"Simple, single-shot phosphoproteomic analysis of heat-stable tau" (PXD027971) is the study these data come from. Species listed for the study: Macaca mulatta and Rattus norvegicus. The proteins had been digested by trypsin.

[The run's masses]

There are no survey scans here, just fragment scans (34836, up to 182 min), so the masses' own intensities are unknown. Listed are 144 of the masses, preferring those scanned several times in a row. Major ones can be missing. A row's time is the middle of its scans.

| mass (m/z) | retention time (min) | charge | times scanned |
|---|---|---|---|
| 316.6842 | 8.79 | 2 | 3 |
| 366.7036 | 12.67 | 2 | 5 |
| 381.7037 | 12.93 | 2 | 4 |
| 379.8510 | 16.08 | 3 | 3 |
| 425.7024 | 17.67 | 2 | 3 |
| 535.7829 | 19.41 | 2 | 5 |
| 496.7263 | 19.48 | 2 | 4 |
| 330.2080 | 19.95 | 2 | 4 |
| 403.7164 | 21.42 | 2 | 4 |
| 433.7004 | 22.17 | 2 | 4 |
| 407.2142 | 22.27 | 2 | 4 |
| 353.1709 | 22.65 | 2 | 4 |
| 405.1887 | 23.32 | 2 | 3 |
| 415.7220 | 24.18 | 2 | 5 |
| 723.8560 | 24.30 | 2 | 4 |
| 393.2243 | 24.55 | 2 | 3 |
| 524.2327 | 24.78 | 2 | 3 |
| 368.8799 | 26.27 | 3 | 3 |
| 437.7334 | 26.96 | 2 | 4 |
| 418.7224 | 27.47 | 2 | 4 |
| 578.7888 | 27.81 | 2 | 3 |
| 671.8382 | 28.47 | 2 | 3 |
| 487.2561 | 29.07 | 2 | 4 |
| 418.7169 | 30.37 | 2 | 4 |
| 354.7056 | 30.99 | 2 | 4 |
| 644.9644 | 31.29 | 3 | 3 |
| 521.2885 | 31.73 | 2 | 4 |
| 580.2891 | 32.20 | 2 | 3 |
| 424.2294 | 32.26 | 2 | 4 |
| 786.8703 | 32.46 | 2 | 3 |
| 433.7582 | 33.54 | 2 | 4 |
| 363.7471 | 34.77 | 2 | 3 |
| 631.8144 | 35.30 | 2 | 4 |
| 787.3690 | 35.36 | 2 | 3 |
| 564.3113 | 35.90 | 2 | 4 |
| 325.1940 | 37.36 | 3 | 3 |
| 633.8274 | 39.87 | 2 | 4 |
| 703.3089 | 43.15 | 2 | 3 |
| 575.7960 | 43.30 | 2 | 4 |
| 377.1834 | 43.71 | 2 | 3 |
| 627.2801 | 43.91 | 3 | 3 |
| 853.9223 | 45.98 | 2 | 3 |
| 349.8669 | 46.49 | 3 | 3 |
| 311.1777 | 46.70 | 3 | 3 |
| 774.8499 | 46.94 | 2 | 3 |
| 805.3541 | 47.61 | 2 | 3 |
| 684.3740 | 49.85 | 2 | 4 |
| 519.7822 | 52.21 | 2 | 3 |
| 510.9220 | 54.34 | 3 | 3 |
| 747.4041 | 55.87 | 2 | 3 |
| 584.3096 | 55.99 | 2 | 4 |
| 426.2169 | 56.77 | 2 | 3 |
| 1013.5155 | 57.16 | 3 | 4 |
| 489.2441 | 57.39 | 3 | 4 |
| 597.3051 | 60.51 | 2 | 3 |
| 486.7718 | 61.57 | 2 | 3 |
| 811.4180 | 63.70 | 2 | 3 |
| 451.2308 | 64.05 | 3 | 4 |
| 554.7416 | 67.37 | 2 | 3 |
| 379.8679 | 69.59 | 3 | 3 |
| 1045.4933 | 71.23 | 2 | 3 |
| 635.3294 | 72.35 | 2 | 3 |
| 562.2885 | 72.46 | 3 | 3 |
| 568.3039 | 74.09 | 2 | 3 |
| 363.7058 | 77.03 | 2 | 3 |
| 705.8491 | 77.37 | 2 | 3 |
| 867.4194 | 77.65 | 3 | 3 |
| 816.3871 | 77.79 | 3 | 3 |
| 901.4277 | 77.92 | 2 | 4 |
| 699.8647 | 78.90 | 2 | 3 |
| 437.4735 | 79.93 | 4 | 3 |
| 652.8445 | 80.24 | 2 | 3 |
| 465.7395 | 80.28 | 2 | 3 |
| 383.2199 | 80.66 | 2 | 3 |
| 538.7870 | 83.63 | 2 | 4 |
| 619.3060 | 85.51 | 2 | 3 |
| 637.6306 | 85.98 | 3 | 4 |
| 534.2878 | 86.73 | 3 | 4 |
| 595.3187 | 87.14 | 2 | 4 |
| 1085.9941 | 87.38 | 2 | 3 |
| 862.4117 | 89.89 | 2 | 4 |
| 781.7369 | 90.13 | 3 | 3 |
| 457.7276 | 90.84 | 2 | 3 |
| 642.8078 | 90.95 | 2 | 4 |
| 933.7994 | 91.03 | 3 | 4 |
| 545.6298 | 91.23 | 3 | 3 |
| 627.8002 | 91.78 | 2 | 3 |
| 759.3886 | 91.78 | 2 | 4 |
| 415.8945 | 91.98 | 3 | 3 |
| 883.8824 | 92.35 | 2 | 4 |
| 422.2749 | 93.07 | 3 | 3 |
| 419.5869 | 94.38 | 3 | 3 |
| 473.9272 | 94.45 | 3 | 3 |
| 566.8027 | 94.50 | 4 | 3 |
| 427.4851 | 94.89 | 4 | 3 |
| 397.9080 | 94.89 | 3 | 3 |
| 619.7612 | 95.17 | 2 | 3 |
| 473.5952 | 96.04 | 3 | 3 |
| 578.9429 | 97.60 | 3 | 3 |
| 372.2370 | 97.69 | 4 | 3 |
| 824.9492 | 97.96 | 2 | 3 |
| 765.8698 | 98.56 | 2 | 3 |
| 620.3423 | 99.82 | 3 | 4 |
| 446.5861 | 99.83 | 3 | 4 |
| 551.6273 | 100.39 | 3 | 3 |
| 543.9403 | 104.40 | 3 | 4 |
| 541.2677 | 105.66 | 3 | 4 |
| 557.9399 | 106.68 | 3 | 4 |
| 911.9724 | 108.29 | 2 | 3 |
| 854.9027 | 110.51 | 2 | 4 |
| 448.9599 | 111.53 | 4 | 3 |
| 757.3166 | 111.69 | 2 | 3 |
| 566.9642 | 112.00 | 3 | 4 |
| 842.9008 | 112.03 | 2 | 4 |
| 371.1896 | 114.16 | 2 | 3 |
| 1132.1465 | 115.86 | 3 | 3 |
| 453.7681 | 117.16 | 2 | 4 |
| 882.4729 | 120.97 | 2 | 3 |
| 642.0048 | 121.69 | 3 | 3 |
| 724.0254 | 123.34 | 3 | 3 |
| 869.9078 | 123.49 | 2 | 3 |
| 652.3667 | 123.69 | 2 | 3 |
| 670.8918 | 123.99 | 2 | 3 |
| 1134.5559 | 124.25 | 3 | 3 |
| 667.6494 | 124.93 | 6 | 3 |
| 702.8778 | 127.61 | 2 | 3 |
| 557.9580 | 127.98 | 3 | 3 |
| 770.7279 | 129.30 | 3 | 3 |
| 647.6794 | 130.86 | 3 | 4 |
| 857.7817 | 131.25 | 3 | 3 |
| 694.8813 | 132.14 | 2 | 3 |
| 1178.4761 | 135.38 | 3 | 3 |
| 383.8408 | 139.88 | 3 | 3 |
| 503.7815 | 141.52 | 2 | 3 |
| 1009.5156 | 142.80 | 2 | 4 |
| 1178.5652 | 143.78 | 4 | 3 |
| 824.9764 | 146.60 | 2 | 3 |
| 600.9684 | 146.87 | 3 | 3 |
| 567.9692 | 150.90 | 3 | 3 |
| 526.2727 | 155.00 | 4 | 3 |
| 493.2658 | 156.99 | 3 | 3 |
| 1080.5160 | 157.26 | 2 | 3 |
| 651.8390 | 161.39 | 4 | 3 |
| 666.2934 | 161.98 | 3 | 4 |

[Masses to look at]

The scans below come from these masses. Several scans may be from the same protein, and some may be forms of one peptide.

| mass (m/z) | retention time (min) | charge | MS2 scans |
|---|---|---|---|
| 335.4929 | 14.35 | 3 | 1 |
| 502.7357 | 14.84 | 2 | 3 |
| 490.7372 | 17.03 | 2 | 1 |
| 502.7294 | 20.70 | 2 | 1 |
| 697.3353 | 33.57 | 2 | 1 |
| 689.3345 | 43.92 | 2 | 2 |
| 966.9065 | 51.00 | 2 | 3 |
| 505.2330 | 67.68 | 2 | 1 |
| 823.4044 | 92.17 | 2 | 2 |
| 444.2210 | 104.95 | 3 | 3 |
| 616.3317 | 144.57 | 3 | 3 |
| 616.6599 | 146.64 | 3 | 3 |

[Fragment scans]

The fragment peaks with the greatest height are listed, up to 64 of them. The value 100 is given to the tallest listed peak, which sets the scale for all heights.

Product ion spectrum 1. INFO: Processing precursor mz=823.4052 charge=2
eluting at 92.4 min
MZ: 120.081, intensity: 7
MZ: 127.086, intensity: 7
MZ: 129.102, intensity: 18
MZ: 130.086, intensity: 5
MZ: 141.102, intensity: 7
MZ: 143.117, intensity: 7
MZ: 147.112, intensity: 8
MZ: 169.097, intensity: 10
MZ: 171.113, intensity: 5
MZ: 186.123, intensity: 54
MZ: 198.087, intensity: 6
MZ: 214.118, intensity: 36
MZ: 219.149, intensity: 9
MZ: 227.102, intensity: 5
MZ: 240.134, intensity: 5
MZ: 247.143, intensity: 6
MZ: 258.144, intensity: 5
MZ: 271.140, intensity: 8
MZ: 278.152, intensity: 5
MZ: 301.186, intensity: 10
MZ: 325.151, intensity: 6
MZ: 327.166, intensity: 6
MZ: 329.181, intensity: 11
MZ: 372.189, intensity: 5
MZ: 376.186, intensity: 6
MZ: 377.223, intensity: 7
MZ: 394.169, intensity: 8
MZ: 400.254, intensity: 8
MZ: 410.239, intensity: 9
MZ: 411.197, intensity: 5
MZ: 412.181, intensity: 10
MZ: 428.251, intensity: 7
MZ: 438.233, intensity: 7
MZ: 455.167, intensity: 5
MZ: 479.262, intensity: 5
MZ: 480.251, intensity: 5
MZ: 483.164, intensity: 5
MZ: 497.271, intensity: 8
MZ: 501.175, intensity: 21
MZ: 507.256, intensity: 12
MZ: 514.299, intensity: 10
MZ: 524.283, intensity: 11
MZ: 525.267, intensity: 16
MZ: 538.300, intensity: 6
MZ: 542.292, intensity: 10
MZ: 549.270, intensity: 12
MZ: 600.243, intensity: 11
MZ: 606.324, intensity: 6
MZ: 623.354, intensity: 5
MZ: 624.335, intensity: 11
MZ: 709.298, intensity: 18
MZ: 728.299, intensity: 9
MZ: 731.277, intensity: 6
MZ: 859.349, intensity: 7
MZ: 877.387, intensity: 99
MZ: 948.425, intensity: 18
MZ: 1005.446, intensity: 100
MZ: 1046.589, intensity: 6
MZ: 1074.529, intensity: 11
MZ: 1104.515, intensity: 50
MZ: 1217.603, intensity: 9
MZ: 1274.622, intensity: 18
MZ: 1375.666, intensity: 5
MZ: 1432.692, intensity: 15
Candidates, best first:
* NVGTGLVGAPAC(+57.02)GDVMK | near certain
Explained peaks:
129.102,y1-H2O
130.086,y1-NH3
141.102,internal AP-CO
143.117,internal GL-CO
147.112,y1
169.097,internal AP
171.113,internal GL
186.123,a2
214.118,b2
240.134,internal APA
258.144,internal VGT
271.140,b3
278.152,y2
329.181,internal GTGL
372.189,b4
377.223,y3
411.197,b5-H2O
412.181,b5-NH3
501.175,internal PAC(+57.02)GD
514.299,a6
524.283,b6-H2O
525.267,b6-NH3
542.292,b6
549.270,y5
600.243,internal PAC(+57.02)GDV
623.354,b7-H2O
624.335,b7-NH3
709.298,y6
877.387,y8
948.425,y9
1005.446,y10
1104.515,y11
1217.603,y12
1274.622,y13
1375.666,y14
1432.692,y15

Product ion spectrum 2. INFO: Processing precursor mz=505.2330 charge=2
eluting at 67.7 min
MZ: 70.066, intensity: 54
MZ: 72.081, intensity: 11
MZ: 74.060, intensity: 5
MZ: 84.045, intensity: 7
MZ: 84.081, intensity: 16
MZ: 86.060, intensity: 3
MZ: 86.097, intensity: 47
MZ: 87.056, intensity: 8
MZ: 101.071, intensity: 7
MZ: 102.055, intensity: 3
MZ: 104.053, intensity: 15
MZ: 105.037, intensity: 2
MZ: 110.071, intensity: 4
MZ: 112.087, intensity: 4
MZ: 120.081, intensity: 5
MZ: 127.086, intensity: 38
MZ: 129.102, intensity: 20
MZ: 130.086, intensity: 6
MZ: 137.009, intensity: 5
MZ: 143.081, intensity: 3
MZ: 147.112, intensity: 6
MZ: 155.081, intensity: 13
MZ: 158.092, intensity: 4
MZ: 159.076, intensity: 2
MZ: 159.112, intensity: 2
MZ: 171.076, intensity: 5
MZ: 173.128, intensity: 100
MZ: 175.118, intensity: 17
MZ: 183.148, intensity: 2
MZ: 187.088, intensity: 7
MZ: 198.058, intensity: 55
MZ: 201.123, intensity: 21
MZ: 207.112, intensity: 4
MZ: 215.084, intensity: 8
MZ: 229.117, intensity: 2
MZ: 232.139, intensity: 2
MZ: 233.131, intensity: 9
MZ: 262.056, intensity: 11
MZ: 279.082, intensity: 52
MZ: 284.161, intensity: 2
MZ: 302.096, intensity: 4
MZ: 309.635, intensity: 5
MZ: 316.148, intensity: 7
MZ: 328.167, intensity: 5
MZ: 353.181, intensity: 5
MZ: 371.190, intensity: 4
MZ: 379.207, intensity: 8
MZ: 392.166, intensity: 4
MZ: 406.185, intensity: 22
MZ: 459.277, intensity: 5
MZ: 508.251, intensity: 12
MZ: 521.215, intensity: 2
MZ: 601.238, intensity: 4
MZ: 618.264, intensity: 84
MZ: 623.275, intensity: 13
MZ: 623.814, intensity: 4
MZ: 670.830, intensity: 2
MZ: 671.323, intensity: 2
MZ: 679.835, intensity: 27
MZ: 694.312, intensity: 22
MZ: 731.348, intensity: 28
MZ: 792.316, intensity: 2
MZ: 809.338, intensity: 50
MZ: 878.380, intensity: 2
Candidates, best first:
* SLDADEFGR | near certain
Explained peaks:
84.045,imm E-H2O
86.097,imm L/I
102.055,imm E
112.087,imm R-NH3
120.081,imm F
158.092,y1-NH3
173.128,a2
175.118,y1
201.123,b2
232.139,y2
302.096,internal DAD
316.148,b3
379.207,y3
508.251,y4
623.275,y5
694.312,y6
792.316,y7-NH3
809.338,y7

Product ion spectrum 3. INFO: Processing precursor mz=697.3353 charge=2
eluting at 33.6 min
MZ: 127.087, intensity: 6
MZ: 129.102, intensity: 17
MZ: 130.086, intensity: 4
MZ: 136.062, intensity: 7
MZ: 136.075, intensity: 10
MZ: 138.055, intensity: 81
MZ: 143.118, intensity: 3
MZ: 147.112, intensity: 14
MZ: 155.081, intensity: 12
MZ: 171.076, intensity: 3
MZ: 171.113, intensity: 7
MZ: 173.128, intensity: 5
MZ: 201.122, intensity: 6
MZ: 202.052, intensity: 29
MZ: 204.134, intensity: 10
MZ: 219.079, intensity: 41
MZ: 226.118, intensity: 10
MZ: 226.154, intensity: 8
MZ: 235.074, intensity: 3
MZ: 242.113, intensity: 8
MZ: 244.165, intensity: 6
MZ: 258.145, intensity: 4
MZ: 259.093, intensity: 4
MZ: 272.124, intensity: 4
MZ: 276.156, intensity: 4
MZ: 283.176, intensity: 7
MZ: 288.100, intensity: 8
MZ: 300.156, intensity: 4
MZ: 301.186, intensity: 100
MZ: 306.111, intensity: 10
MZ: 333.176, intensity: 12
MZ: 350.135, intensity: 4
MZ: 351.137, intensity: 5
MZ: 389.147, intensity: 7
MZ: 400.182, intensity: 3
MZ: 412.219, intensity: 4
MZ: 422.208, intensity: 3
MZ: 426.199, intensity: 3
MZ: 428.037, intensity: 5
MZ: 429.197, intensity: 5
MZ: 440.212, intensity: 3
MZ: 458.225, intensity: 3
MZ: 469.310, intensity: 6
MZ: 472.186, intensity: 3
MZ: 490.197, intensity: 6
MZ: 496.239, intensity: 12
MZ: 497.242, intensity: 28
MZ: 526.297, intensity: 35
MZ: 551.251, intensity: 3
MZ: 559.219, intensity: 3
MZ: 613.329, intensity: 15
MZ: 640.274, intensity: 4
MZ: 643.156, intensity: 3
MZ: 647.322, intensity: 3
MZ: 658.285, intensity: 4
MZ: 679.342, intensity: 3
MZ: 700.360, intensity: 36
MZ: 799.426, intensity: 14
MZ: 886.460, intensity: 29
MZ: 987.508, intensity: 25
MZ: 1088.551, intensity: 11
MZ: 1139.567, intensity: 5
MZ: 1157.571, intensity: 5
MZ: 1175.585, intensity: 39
Candidates, best first:
* AM(+15.99)STTSVSSPQPGK | near certain
Explained peaks:
129.102,y1-H2O
130.086,y1-NH3
147.112,y1
155.081,b2-CH4SO
204.134,y2
219.079,b2
226.118,internal PQ
235.074,internal M(+15.99)S
242.113,b3-CH4SO
272.124,internal SSP
283.176,y3-H2O
288.100,b3-H2O
301.186,y3
306.111,b3
389.147,b4-H2O
400.182,internal SSPQ
412.219,y4-NH3
490.197,b5-H2O
526.297,y5
613.329,y6
700.360,y7
799.426,y8
886.460,y9
987.508,y10
1088.551,y11
1157.571,y12-H2O
1175.585,y12

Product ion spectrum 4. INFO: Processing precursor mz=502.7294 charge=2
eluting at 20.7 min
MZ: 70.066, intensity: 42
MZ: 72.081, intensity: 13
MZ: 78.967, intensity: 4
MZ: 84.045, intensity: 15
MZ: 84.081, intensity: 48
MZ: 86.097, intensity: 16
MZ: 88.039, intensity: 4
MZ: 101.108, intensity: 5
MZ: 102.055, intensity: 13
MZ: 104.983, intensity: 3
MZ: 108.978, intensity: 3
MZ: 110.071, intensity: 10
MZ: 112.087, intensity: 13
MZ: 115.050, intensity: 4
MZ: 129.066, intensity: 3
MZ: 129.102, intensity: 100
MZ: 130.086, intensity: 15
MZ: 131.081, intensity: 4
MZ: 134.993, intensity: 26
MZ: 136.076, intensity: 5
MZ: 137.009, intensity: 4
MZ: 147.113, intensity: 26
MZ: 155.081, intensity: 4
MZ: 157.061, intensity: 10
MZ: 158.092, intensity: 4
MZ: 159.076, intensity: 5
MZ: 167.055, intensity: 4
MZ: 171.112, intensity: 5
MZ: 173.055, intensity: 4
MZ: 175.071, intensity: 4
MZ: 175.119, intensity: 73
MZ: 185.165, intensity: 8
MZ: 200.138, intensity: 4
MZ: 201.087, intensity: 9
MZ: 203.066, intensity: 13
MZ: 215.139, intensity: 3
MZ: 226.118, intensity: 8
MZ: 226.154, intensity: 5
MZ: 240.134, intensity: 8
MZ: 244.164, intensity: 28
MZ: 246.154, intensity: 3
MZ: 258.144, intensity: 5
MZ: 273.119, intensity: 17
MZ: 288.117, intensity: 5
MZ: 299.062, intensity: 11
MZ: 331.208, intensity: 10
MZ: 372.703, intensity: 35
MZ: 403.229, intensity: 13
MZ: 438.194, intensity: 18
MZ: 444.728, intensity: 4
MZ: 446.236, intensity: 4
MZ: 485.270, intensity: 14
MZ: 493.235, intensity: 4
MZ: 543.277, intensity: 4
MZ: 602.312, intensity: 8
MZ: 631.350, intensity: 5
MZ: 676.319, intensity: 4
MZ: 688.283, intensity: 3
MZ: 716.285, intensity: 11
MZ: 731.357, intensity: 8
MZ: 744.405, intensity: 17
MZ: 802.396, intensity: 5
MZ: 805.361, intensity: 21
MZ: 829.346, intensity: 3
Candidates, best first:
* SDAEEQTPK | near certain
Explained peaks:
70.066,imm P
84.045,imm E-H2O
84.081,imm K-NH3
88.039,imm D
101.108,imm K
102.055,imm E
129.102,y1-H2O
130.086,y1-NH3
147.113,y1
175.071,a2
203.066,b2
226.154,y2-H2O
244.164,y2
602.312,y5
731.357,y6
802.396,y7

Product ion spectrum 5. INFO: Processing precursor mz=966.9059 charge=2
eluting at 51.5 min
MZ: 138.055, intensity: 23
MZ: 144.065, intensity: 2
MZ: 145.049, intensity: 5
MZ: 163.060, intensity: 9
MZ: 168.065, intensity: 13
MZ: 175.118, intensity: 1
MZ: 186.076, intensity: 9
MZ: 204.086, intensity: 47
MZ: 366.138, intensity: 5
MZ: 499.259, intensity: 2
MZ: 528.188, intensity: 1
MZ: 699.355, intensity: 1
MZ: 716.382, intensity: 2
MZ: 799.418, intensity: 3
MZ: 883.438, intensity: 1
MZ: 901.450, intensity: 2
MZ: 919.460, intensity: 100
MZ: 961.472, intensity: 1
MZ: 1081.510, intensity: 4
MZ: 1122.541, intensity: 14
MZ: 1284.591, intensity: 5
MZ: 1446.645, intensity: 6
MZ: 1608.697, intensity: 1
Candidates, best first: unassigned

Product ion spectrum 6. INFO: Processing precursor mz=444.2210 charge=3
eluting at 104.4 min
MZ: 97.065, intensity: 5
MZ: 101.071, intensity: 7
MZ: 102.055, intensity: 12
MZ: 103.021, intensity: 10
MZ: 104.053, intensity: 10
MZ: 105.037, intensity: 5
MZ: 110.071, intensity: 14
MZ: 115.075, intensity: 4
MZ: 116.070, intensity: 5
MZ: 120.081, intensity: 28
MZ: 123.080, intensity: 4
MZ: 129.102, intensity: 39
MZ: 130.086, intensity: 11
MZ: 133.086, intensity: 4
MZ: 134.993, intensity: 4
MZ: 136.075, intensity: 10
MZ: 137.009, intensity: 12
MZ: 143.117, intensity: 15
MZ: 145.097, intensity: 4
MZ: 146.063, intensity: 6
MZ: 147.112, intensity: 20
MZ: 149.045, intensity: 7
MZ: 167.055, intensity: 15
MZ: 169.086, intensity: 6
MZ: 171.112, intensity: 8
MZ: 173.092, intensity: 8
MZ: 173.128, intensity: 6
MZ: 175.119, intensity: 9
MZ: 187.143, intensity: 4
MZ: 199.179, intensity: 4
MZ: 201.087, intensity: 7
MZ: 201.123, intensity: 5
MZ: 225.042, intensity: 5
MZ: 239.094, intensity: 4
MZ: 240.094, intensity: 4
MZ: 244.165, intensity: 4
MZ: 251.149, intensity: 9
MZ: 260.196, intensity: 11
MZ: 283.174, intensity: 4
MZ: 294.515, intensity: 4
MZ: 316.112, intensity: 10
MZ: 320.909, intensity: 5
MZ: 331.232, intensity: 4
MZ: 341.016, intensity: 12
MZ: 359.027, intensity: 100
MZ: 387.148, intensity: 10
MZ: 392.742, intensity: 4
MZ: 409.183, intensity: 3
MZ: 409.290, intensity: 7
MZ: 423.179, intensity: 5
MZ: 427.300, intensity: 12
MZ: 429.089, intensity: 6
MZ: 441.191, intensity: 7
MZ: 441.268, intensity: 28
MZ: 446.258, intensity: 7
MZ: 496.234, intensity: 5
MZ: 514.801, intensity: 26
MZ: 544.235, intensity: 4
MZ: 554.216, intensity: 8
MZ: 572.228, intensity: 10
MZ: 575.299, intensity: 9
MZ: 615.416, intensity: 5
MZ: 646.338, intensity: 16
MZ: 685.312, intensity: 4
Candidates, best first:
* LHCSMLAEDAIK | near certain
Explained peaks:
102.055,imm E
104.053,imm M
110.071,imm H
129.102,y1-H2O
130.086,y1-NH3
147.112,y1
251.149,b2
260.196,y2
316.112,internal AED
331.232,y3
387.148,internal AEDA
423.179,b4-H2O
441.191,b4
446.258,y4
544.235,a5
554.216,b5-H2O
572.228,b5
575.299,y5
646.338,y6
685.312,b6

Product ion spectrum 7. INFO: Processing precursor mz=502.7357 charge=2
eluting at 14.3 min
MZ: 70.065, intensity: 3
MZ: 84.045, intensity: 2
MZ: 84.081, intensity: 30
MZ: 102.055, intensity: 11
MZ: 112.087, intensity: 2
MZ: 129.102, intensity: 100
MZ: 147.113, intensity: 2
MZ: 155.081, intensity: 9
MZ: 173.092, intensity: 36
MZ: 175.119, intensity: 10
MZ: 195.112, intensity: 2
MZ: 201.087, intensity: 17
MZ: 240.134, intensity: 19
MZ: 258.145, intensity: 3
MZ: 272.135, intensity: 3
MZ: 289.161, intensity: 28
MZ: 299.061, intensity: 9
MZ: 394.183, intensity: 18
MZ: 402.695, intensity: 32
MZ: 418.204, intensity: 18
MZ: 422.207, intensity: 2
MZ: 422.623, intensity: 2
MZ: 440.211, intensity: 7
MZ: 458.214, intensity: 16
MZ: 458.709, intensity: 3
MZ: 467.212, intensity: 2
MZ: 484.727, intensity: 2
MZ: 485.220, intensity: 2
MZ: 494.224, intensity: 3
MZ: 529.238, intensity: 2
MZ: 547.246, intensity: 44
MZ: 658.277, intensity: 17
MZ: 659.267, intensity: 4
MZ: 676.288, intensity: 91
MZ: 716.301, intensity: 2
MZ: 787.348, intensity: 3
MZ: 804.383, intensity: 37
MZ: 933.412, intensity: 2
Candidates, best first:
* AEKEEENR | near certain
Explained peaks:
84.045,imm E-H2O
84.081,imm K-NH3
102.055,imm E
112.087,imm R-NH3
173.092,a2
175.119,y1
201.087,b2
240.134,internal EK-H2O
258.145,internal EK
272.135,y2-NH3
289.161,y2
394.183,y6-NH3(2+)
402.695,y6(2+)
418.204,y3
440.211,b4-H2O
458.214,y7-H2O(2+)
467.212,y7(2+)
494.224,p-NH3(2+)
529.238,y4-H2O
547.246,y4
658.277,y5-H2O
659.267,y5-NH3
676.288,y5
804.383,y6

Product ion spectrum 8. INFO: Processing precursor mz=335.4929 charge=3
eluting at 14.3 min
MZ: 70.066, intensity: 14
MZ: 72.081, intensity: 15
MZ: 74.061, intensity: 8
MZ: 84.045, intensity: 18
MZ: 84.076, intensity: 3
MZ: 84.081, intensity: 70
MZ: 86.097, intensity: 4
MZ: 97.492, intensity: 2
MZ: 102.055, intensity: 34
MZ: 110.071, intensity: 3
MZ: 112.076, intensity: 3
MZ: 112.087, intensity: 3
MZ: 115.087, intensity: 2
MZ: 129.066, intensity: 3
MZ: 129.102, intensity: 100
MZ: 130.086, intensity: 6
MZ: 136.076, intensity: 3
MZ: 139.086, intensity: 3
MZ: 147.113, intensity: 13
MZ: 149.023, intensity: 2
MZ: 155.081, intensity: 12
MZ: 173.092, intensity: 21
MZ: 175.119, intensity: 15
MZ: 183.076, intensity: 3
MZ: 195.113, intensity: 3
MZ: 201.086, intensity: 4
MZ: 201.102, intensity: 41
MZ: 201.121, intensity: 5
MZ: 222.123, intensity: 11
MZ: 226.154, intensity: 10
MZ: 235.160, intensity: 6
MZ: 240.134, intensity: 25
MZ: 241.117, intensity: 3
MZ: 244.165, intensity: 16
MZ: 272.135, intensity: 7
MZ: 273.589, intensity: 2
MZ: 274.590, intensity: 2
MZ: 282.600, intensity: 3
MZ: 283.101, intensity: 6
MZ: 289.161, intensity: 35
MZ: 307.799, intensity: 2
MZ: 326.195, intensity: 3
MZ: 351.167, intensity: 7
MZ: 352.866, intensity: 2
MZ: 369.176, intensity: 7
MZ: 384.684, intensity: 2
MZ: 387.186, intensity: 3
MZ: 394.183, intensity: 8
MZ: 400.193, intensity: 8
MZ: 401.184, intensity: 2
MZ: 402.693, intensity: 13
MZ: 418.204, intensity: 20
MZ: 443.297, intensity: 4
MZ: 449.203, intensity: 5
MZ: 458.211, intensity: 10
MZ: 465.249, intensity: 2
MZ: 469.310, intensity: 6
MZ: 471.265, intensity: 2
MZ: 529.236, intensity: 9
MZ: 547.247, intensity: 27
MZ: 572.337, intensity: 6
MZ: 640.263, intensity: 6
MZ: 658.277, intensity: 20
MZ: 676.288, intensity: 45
Same neutral mass as scan 7, at another charge and at about the same time. The peaks in common include that scan's b2, y1, y2, y3, y4, y5 and y6(2+).
Candidates, best first:
* AEKEEENR | near certain
Explained peaks:
84.045,imm E-H2O
84.081,imm K-NH3
102.055,imm E
112.087,imm R-NH3
173.092,a2
175.119,y1
183.076,b2-H2O
201.086,b2
272.135,y2-NH3
289.161,y2
369.176,internal EKE-H2O
387.186,internal EKE
394.183,y6-NH3(2+)
400.193,y3-H2O
402.693,y6(2+)
418.204,y3
458.211,y7-H2O(2+)
529.236,y4-H2O
547.247,y4
658.277,y5-H2O
676.288,y5

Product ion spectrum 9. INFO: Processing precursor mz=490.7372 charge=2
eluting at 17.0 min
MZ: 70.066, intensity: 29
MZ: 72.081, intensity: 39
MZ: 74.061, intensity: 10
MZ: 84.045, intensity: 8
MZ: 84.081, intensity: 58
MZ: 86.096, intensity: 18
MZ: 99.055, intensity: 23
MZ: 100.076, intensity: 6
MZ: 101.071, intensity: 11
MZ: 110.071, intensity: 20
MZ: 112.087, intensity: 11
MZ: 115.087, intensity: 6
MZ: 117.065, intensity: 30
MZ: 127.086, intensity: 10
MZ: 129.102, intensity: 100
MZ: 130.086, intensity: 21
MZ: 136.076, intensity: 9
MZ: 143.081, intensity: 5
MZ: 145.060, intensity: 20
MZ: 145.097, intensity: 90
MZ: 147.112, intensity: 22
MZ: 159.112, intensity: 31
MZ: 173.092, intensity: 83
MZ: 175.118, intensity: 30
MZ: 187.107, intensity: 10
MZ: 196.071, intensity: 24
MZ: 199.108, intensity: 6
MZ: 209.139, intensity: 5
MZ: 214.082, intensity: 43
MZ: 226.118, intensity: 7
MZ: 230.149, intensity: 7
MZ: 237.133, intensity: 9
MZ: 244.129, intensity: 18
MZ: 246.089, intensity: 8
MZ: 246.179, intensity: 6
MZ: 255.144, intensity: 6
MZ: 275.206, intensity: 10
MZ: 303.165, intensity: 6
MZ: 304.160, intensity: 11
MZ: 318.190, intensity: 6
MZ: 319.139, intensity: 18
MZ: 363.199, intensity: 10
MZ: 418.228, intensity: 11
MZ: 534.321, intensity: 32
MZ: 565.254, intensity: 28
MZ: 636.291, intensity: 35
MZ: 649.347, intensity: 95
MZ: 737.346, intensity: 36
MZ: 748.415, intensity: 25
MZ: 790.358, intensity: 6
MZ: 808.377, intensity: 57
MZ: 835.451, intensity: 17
Candidates, best first:
* TAATASDSTR | near certain
Explained peaks:
74.061,a1
112.087,imm R-NH3
145.097,a2
173.092,b2
175.118,y1
226.118,b3-H2O
244.129,b3
363.199,y3
565.254,y5
636.291,y6
737.346,y7
790.358,y8-H2O
808.377,y8

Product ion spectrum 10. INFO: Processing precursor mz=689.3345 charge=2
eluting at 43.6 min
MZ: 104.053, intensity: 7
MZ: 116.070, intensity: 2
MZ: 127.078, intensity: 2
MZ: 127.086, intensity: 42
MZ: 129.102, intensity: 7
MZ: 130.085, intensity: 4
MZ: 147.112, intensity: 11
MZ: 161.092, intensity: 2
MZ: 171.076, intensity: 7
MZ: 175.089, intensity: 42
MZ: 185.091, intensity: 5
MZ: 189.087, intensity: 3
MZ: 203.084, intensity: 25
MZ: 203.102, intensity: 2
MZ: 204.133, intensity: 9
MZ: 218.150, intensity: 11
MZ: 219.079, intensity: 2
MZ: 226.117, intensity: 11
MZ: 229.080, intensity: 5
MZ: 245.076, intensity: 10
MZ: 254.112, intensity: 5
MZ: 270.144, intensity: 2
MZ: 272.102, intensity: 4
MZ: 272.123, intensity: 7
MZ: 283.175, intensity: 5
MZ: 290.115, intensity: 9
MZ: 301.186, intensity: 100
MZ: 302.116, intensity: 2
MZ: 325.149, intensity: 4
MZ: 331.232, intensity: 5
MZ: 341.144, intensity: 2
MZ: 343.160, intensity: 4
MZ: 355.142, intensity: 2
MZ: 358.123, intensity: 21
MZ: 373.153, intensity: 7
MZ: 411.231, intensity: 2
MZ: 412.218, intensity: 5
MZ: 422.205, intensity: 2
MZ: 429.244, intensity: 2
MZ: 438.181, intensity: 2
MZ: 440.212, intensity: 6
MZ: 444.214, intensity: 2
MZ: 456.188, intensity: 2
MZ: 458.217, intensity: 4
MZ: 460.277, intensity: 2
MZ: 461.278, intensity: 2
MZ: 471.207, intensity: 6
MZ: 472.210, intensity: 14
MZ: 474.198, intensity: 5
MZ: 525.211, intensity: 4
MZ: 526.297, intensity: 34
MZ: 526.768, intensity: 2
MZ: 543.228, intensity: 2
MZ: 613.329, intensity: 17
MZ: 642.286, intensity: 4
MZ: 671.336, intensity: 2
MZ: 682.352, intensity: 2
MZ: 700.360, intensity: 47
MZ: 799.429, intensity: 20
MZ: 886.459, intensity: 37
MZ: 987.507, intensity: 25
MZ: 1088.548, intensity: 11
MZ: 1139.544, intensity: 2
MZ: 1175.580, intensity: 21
Relative to scan 3, this peptide measures about 16.00 Da lighter. Shared peaks include scan 3's y5, y6, y7, y8, y9, y10, y11 and y12. Moved by the same mass: scan 3's b2 to 203.084, b3 to 290.115.
Candidates, best first:
* AMSTTSVSSPQPGK | near certain
Explained peaks:
104.053,imm M
129.102,y1-H2O
130.085,y1-NH3
147.112,y1
161.092,internal ST-CO
171.076,internal ST-H2O
175.089,a2
185.091,internal SP
189.087,internal ST
203.084,b2
203.102,internal TT
204.133,y2
219.079,internal MS
226.117,internal PQ
254.112,internal SSP-H2O
272.123,internal SSP
283.175,y3-H2O
290.115,b3
301.186,y3
373.153,b4-H2O
411.231,y4-H2O
412.218,y4-NH3
429.244,y4
474.198,b5-H2O
526.297,y5
613.329,y6
682.352,y7-H2O
700.360,y7
799.429,y8
886.459,y9
987.507,y10
1088.548,y11
1175.580,y12

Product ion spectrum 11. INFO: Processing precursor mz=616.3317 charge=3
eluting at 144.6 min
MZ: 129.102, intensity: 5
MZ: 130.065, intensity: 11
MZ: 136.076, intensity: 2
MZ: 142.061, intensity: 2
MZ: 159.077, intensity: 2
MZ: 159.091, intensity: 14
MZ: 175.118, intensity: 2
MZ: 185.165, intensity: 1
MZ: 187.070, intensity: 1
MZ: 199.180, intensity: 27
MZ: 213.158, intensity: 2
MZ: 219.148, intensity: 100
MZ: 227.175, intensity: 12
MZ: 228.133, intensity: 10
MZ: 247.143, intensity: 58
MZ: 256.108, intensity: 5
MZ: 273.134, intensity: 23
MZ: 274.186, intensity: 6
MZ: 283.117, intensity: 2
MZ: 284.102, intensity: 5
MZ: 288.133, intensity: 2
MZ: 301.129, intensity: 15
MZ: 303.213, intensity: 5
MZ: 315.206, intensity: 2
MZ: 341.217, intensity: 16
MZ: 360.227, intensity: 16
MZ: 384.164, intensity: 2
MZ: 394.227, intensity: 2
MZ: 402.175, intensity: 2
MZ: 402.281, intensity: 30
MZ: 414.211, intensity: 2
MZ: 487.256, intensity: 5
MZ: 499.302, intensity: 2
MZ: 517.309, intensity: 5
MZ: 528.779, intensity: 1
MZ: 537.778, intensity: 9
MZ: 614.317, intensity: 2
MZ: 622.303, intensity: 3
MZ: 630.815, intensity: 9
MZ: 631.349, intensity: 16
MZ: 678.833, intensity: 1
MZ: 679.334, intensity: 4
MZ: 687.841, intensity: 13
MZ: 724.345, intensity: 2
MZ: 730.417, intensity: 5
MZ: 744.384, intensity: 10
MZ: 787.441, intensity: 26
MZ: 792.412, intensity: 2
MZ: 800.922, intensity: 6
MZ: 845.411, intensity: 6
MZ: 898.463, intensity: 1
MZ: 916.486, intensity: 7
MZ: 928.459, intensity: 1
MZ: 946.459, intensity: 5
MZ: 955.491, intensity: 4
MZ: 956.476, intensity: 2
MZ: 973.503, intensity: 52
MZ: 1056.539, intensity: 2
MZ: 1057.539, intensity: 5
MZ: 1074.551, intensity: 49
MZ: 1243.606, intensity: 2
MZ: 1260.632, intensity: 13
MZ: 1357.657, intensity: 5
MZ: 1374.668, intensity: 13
Candidates, best first:
* FVLINWTGEGVNDVRK | near certain
Explained peaks:
129.102,y1-H2O
159.077,internal TG
159.091,imm W
185.165,internal VL-CO
187.070,internal GE
199.180,internal LI-CO
213.158,internal VL
219.148,a2
227.175,internal LI
228.133,internal IN
247.143,b2
273.134,internal NW-CO
288.133,internal WT
301.129,internal NW
303.213,y2
341.217,internal LIN
360.227,b3
384.164,internal NWT-H2O
394.227,y7(2+)
402.175,internal NWT
402.281,y3
414.211,internal INW
487.256,y9(2+)
499.302,y4-H2O
517.309,y4
528.779,y10-H2O(2+)
537.778,y10(2+)
614.317,y5-NH3
622.303,y11-NH3(2+)
630.815,y11(2+)
631.349,y5
678.833,y12-H2O(2+)
679.334,y12-NH3(2+)
687.841,y12(2+)
730.417,y6
744.384,y13(2+)
787.441,y7
792.412,y14-NH3(2+)
800.922,y14(2+)
898.463,y8-H2O
916.486,y8
955.491,y9-H2O
956.476,y9-NH3
973.503,y9
1056.539,y10-H2O
1074.551,y10
1243.606,y11-NH3
1260.632,y11
1357.657,y12-NH3
1374.668,y12

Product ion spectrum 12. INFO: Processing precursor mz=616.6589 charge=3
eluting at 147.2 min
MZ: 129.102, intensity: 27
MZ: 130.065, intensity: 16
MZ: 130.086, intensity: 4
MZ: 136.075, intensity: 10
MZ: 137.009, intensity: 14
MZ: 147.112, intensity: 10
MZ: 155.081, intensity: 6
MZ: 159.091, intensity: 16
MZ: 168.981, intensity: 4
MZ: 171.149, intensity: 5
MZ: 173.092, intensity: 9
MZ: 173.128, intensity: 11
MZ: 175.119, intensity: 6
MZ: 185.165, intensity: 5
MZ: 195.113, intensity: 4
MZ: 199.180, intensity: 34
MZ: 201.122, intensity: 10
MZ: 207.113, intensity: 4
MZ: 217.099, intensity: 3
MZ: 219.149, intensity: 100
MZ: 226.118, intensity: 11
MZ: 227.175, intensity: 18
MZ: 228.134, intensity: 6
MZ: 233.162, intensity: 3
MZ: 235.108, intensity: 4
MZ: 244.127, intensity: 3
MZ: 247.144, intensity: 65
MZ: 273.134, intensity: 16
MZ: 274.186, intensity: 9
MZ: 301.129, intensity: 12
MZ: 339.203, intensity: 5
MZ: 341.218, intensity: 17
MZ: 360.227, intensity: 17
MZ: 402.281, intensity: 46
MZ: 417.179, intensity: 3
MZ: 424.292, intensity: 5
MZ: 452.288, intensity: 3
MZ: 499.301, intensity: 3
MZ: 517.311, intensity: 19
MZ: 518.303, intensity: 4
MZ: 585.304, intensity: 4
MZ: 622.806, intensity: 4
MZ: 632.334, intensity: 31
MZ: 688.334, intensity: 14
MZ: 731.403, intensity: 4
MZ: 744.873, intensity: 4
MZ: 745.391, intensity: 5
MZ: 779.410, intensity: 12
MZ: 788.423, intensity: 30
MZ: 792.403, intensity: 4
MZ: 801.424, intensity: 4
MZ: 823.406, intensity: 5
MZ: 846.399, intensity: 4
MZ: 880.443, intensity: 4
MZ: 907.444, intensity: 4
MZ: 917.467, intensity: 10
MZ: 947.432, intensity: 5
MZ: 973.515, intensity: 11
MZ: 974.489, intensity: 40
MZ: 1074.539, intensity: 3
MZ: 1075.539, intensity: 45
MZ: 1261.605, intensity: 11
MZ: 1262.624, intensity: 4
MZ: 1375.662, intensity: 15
Against scan 11, this peptide measures about 0.98 Da heavier. Shared peaks include that scan's b2, b3, y3 and y4. Shifted by that mass: that scan's y5 to 632.334, y6 to 731.403, y7 to 788.423, y8 to 917.467, y9 to 974.489.
Candidates, best first:
* FVLINWTGEGVN(+0.98)DVRK | near certain
Explained peaks:
129.102,y1-H2O
130.086,y1-NH3
147.112,y1
159.091,imm W
199.180,internal LI-CO
219.149,a2
227.175,internal LI
228.134,internal IN
247.144,b2
273.134,internal NW-CO
301.129,internal NW
341.218,internal LIN
360.227,b3
402.281,y3
499.301,y4-H2O
517.311,y4
632.334,y5
688.334,y12(2+)
731.403,y6
744.873,y13(2+)
788.423,y7
792.403,y14-H2O(2+)
801.424,y14(2+)
917.467,y8
974.489,y9
1075.539,y10
1261.605,y11
1375.662,y12

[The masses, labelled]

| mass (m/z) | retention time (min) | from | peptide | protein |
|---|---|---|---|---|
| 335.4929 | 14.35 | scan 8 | AEKEEENR | DBNL |
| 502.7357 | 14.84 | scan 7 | AEKEEENR | DBNL |
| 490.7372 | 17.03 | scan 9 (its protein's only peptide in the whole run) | TAATASDSTR | UBE2F (rests on one peptide) |
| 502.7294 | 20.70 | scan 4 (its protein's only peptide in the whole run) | SDAEEQTPK | TGOLN2 (rests on one peptide) |
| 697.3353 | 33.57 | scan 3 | AM(+15.99)STTSVSSPQPGK | DBNL |
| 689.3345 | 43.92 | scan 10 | AMSTTSVSSPQPGK | DBNL |
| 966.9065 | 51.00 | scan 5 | unknown | - |
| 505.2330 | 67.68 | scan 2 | SLDADEFGR | CAPS |
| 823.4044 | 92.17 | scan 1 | NVGTGLVGAPAC(+57.02)GDVMK | ISCU |
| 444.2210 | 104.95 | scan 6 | LHCSMLAEDAIK | ISCU |
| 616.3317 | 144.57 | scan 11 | FVLINWTGEGVNDVRK | DBNL |
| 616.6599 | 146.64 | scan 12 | FVLINWTGEGVN(+0.98)DVRK | DBNL |

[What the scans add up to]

- Scans 1 and 6: 2 peptides of Iron-sulfur cluster assembly enzyme ISCU (ISCU, A0A1D5RCM1). These scans cover residues 58-74 and 136-147 of its 167 residues.
- Scans 3, 7, 8, 10, 11 and 12: 3 peptides of Drebrin-like protein (DBNL, A0A1D5QWS7). These scans cover residues 79-94, 183-190 and 268-281 of its 388 residues.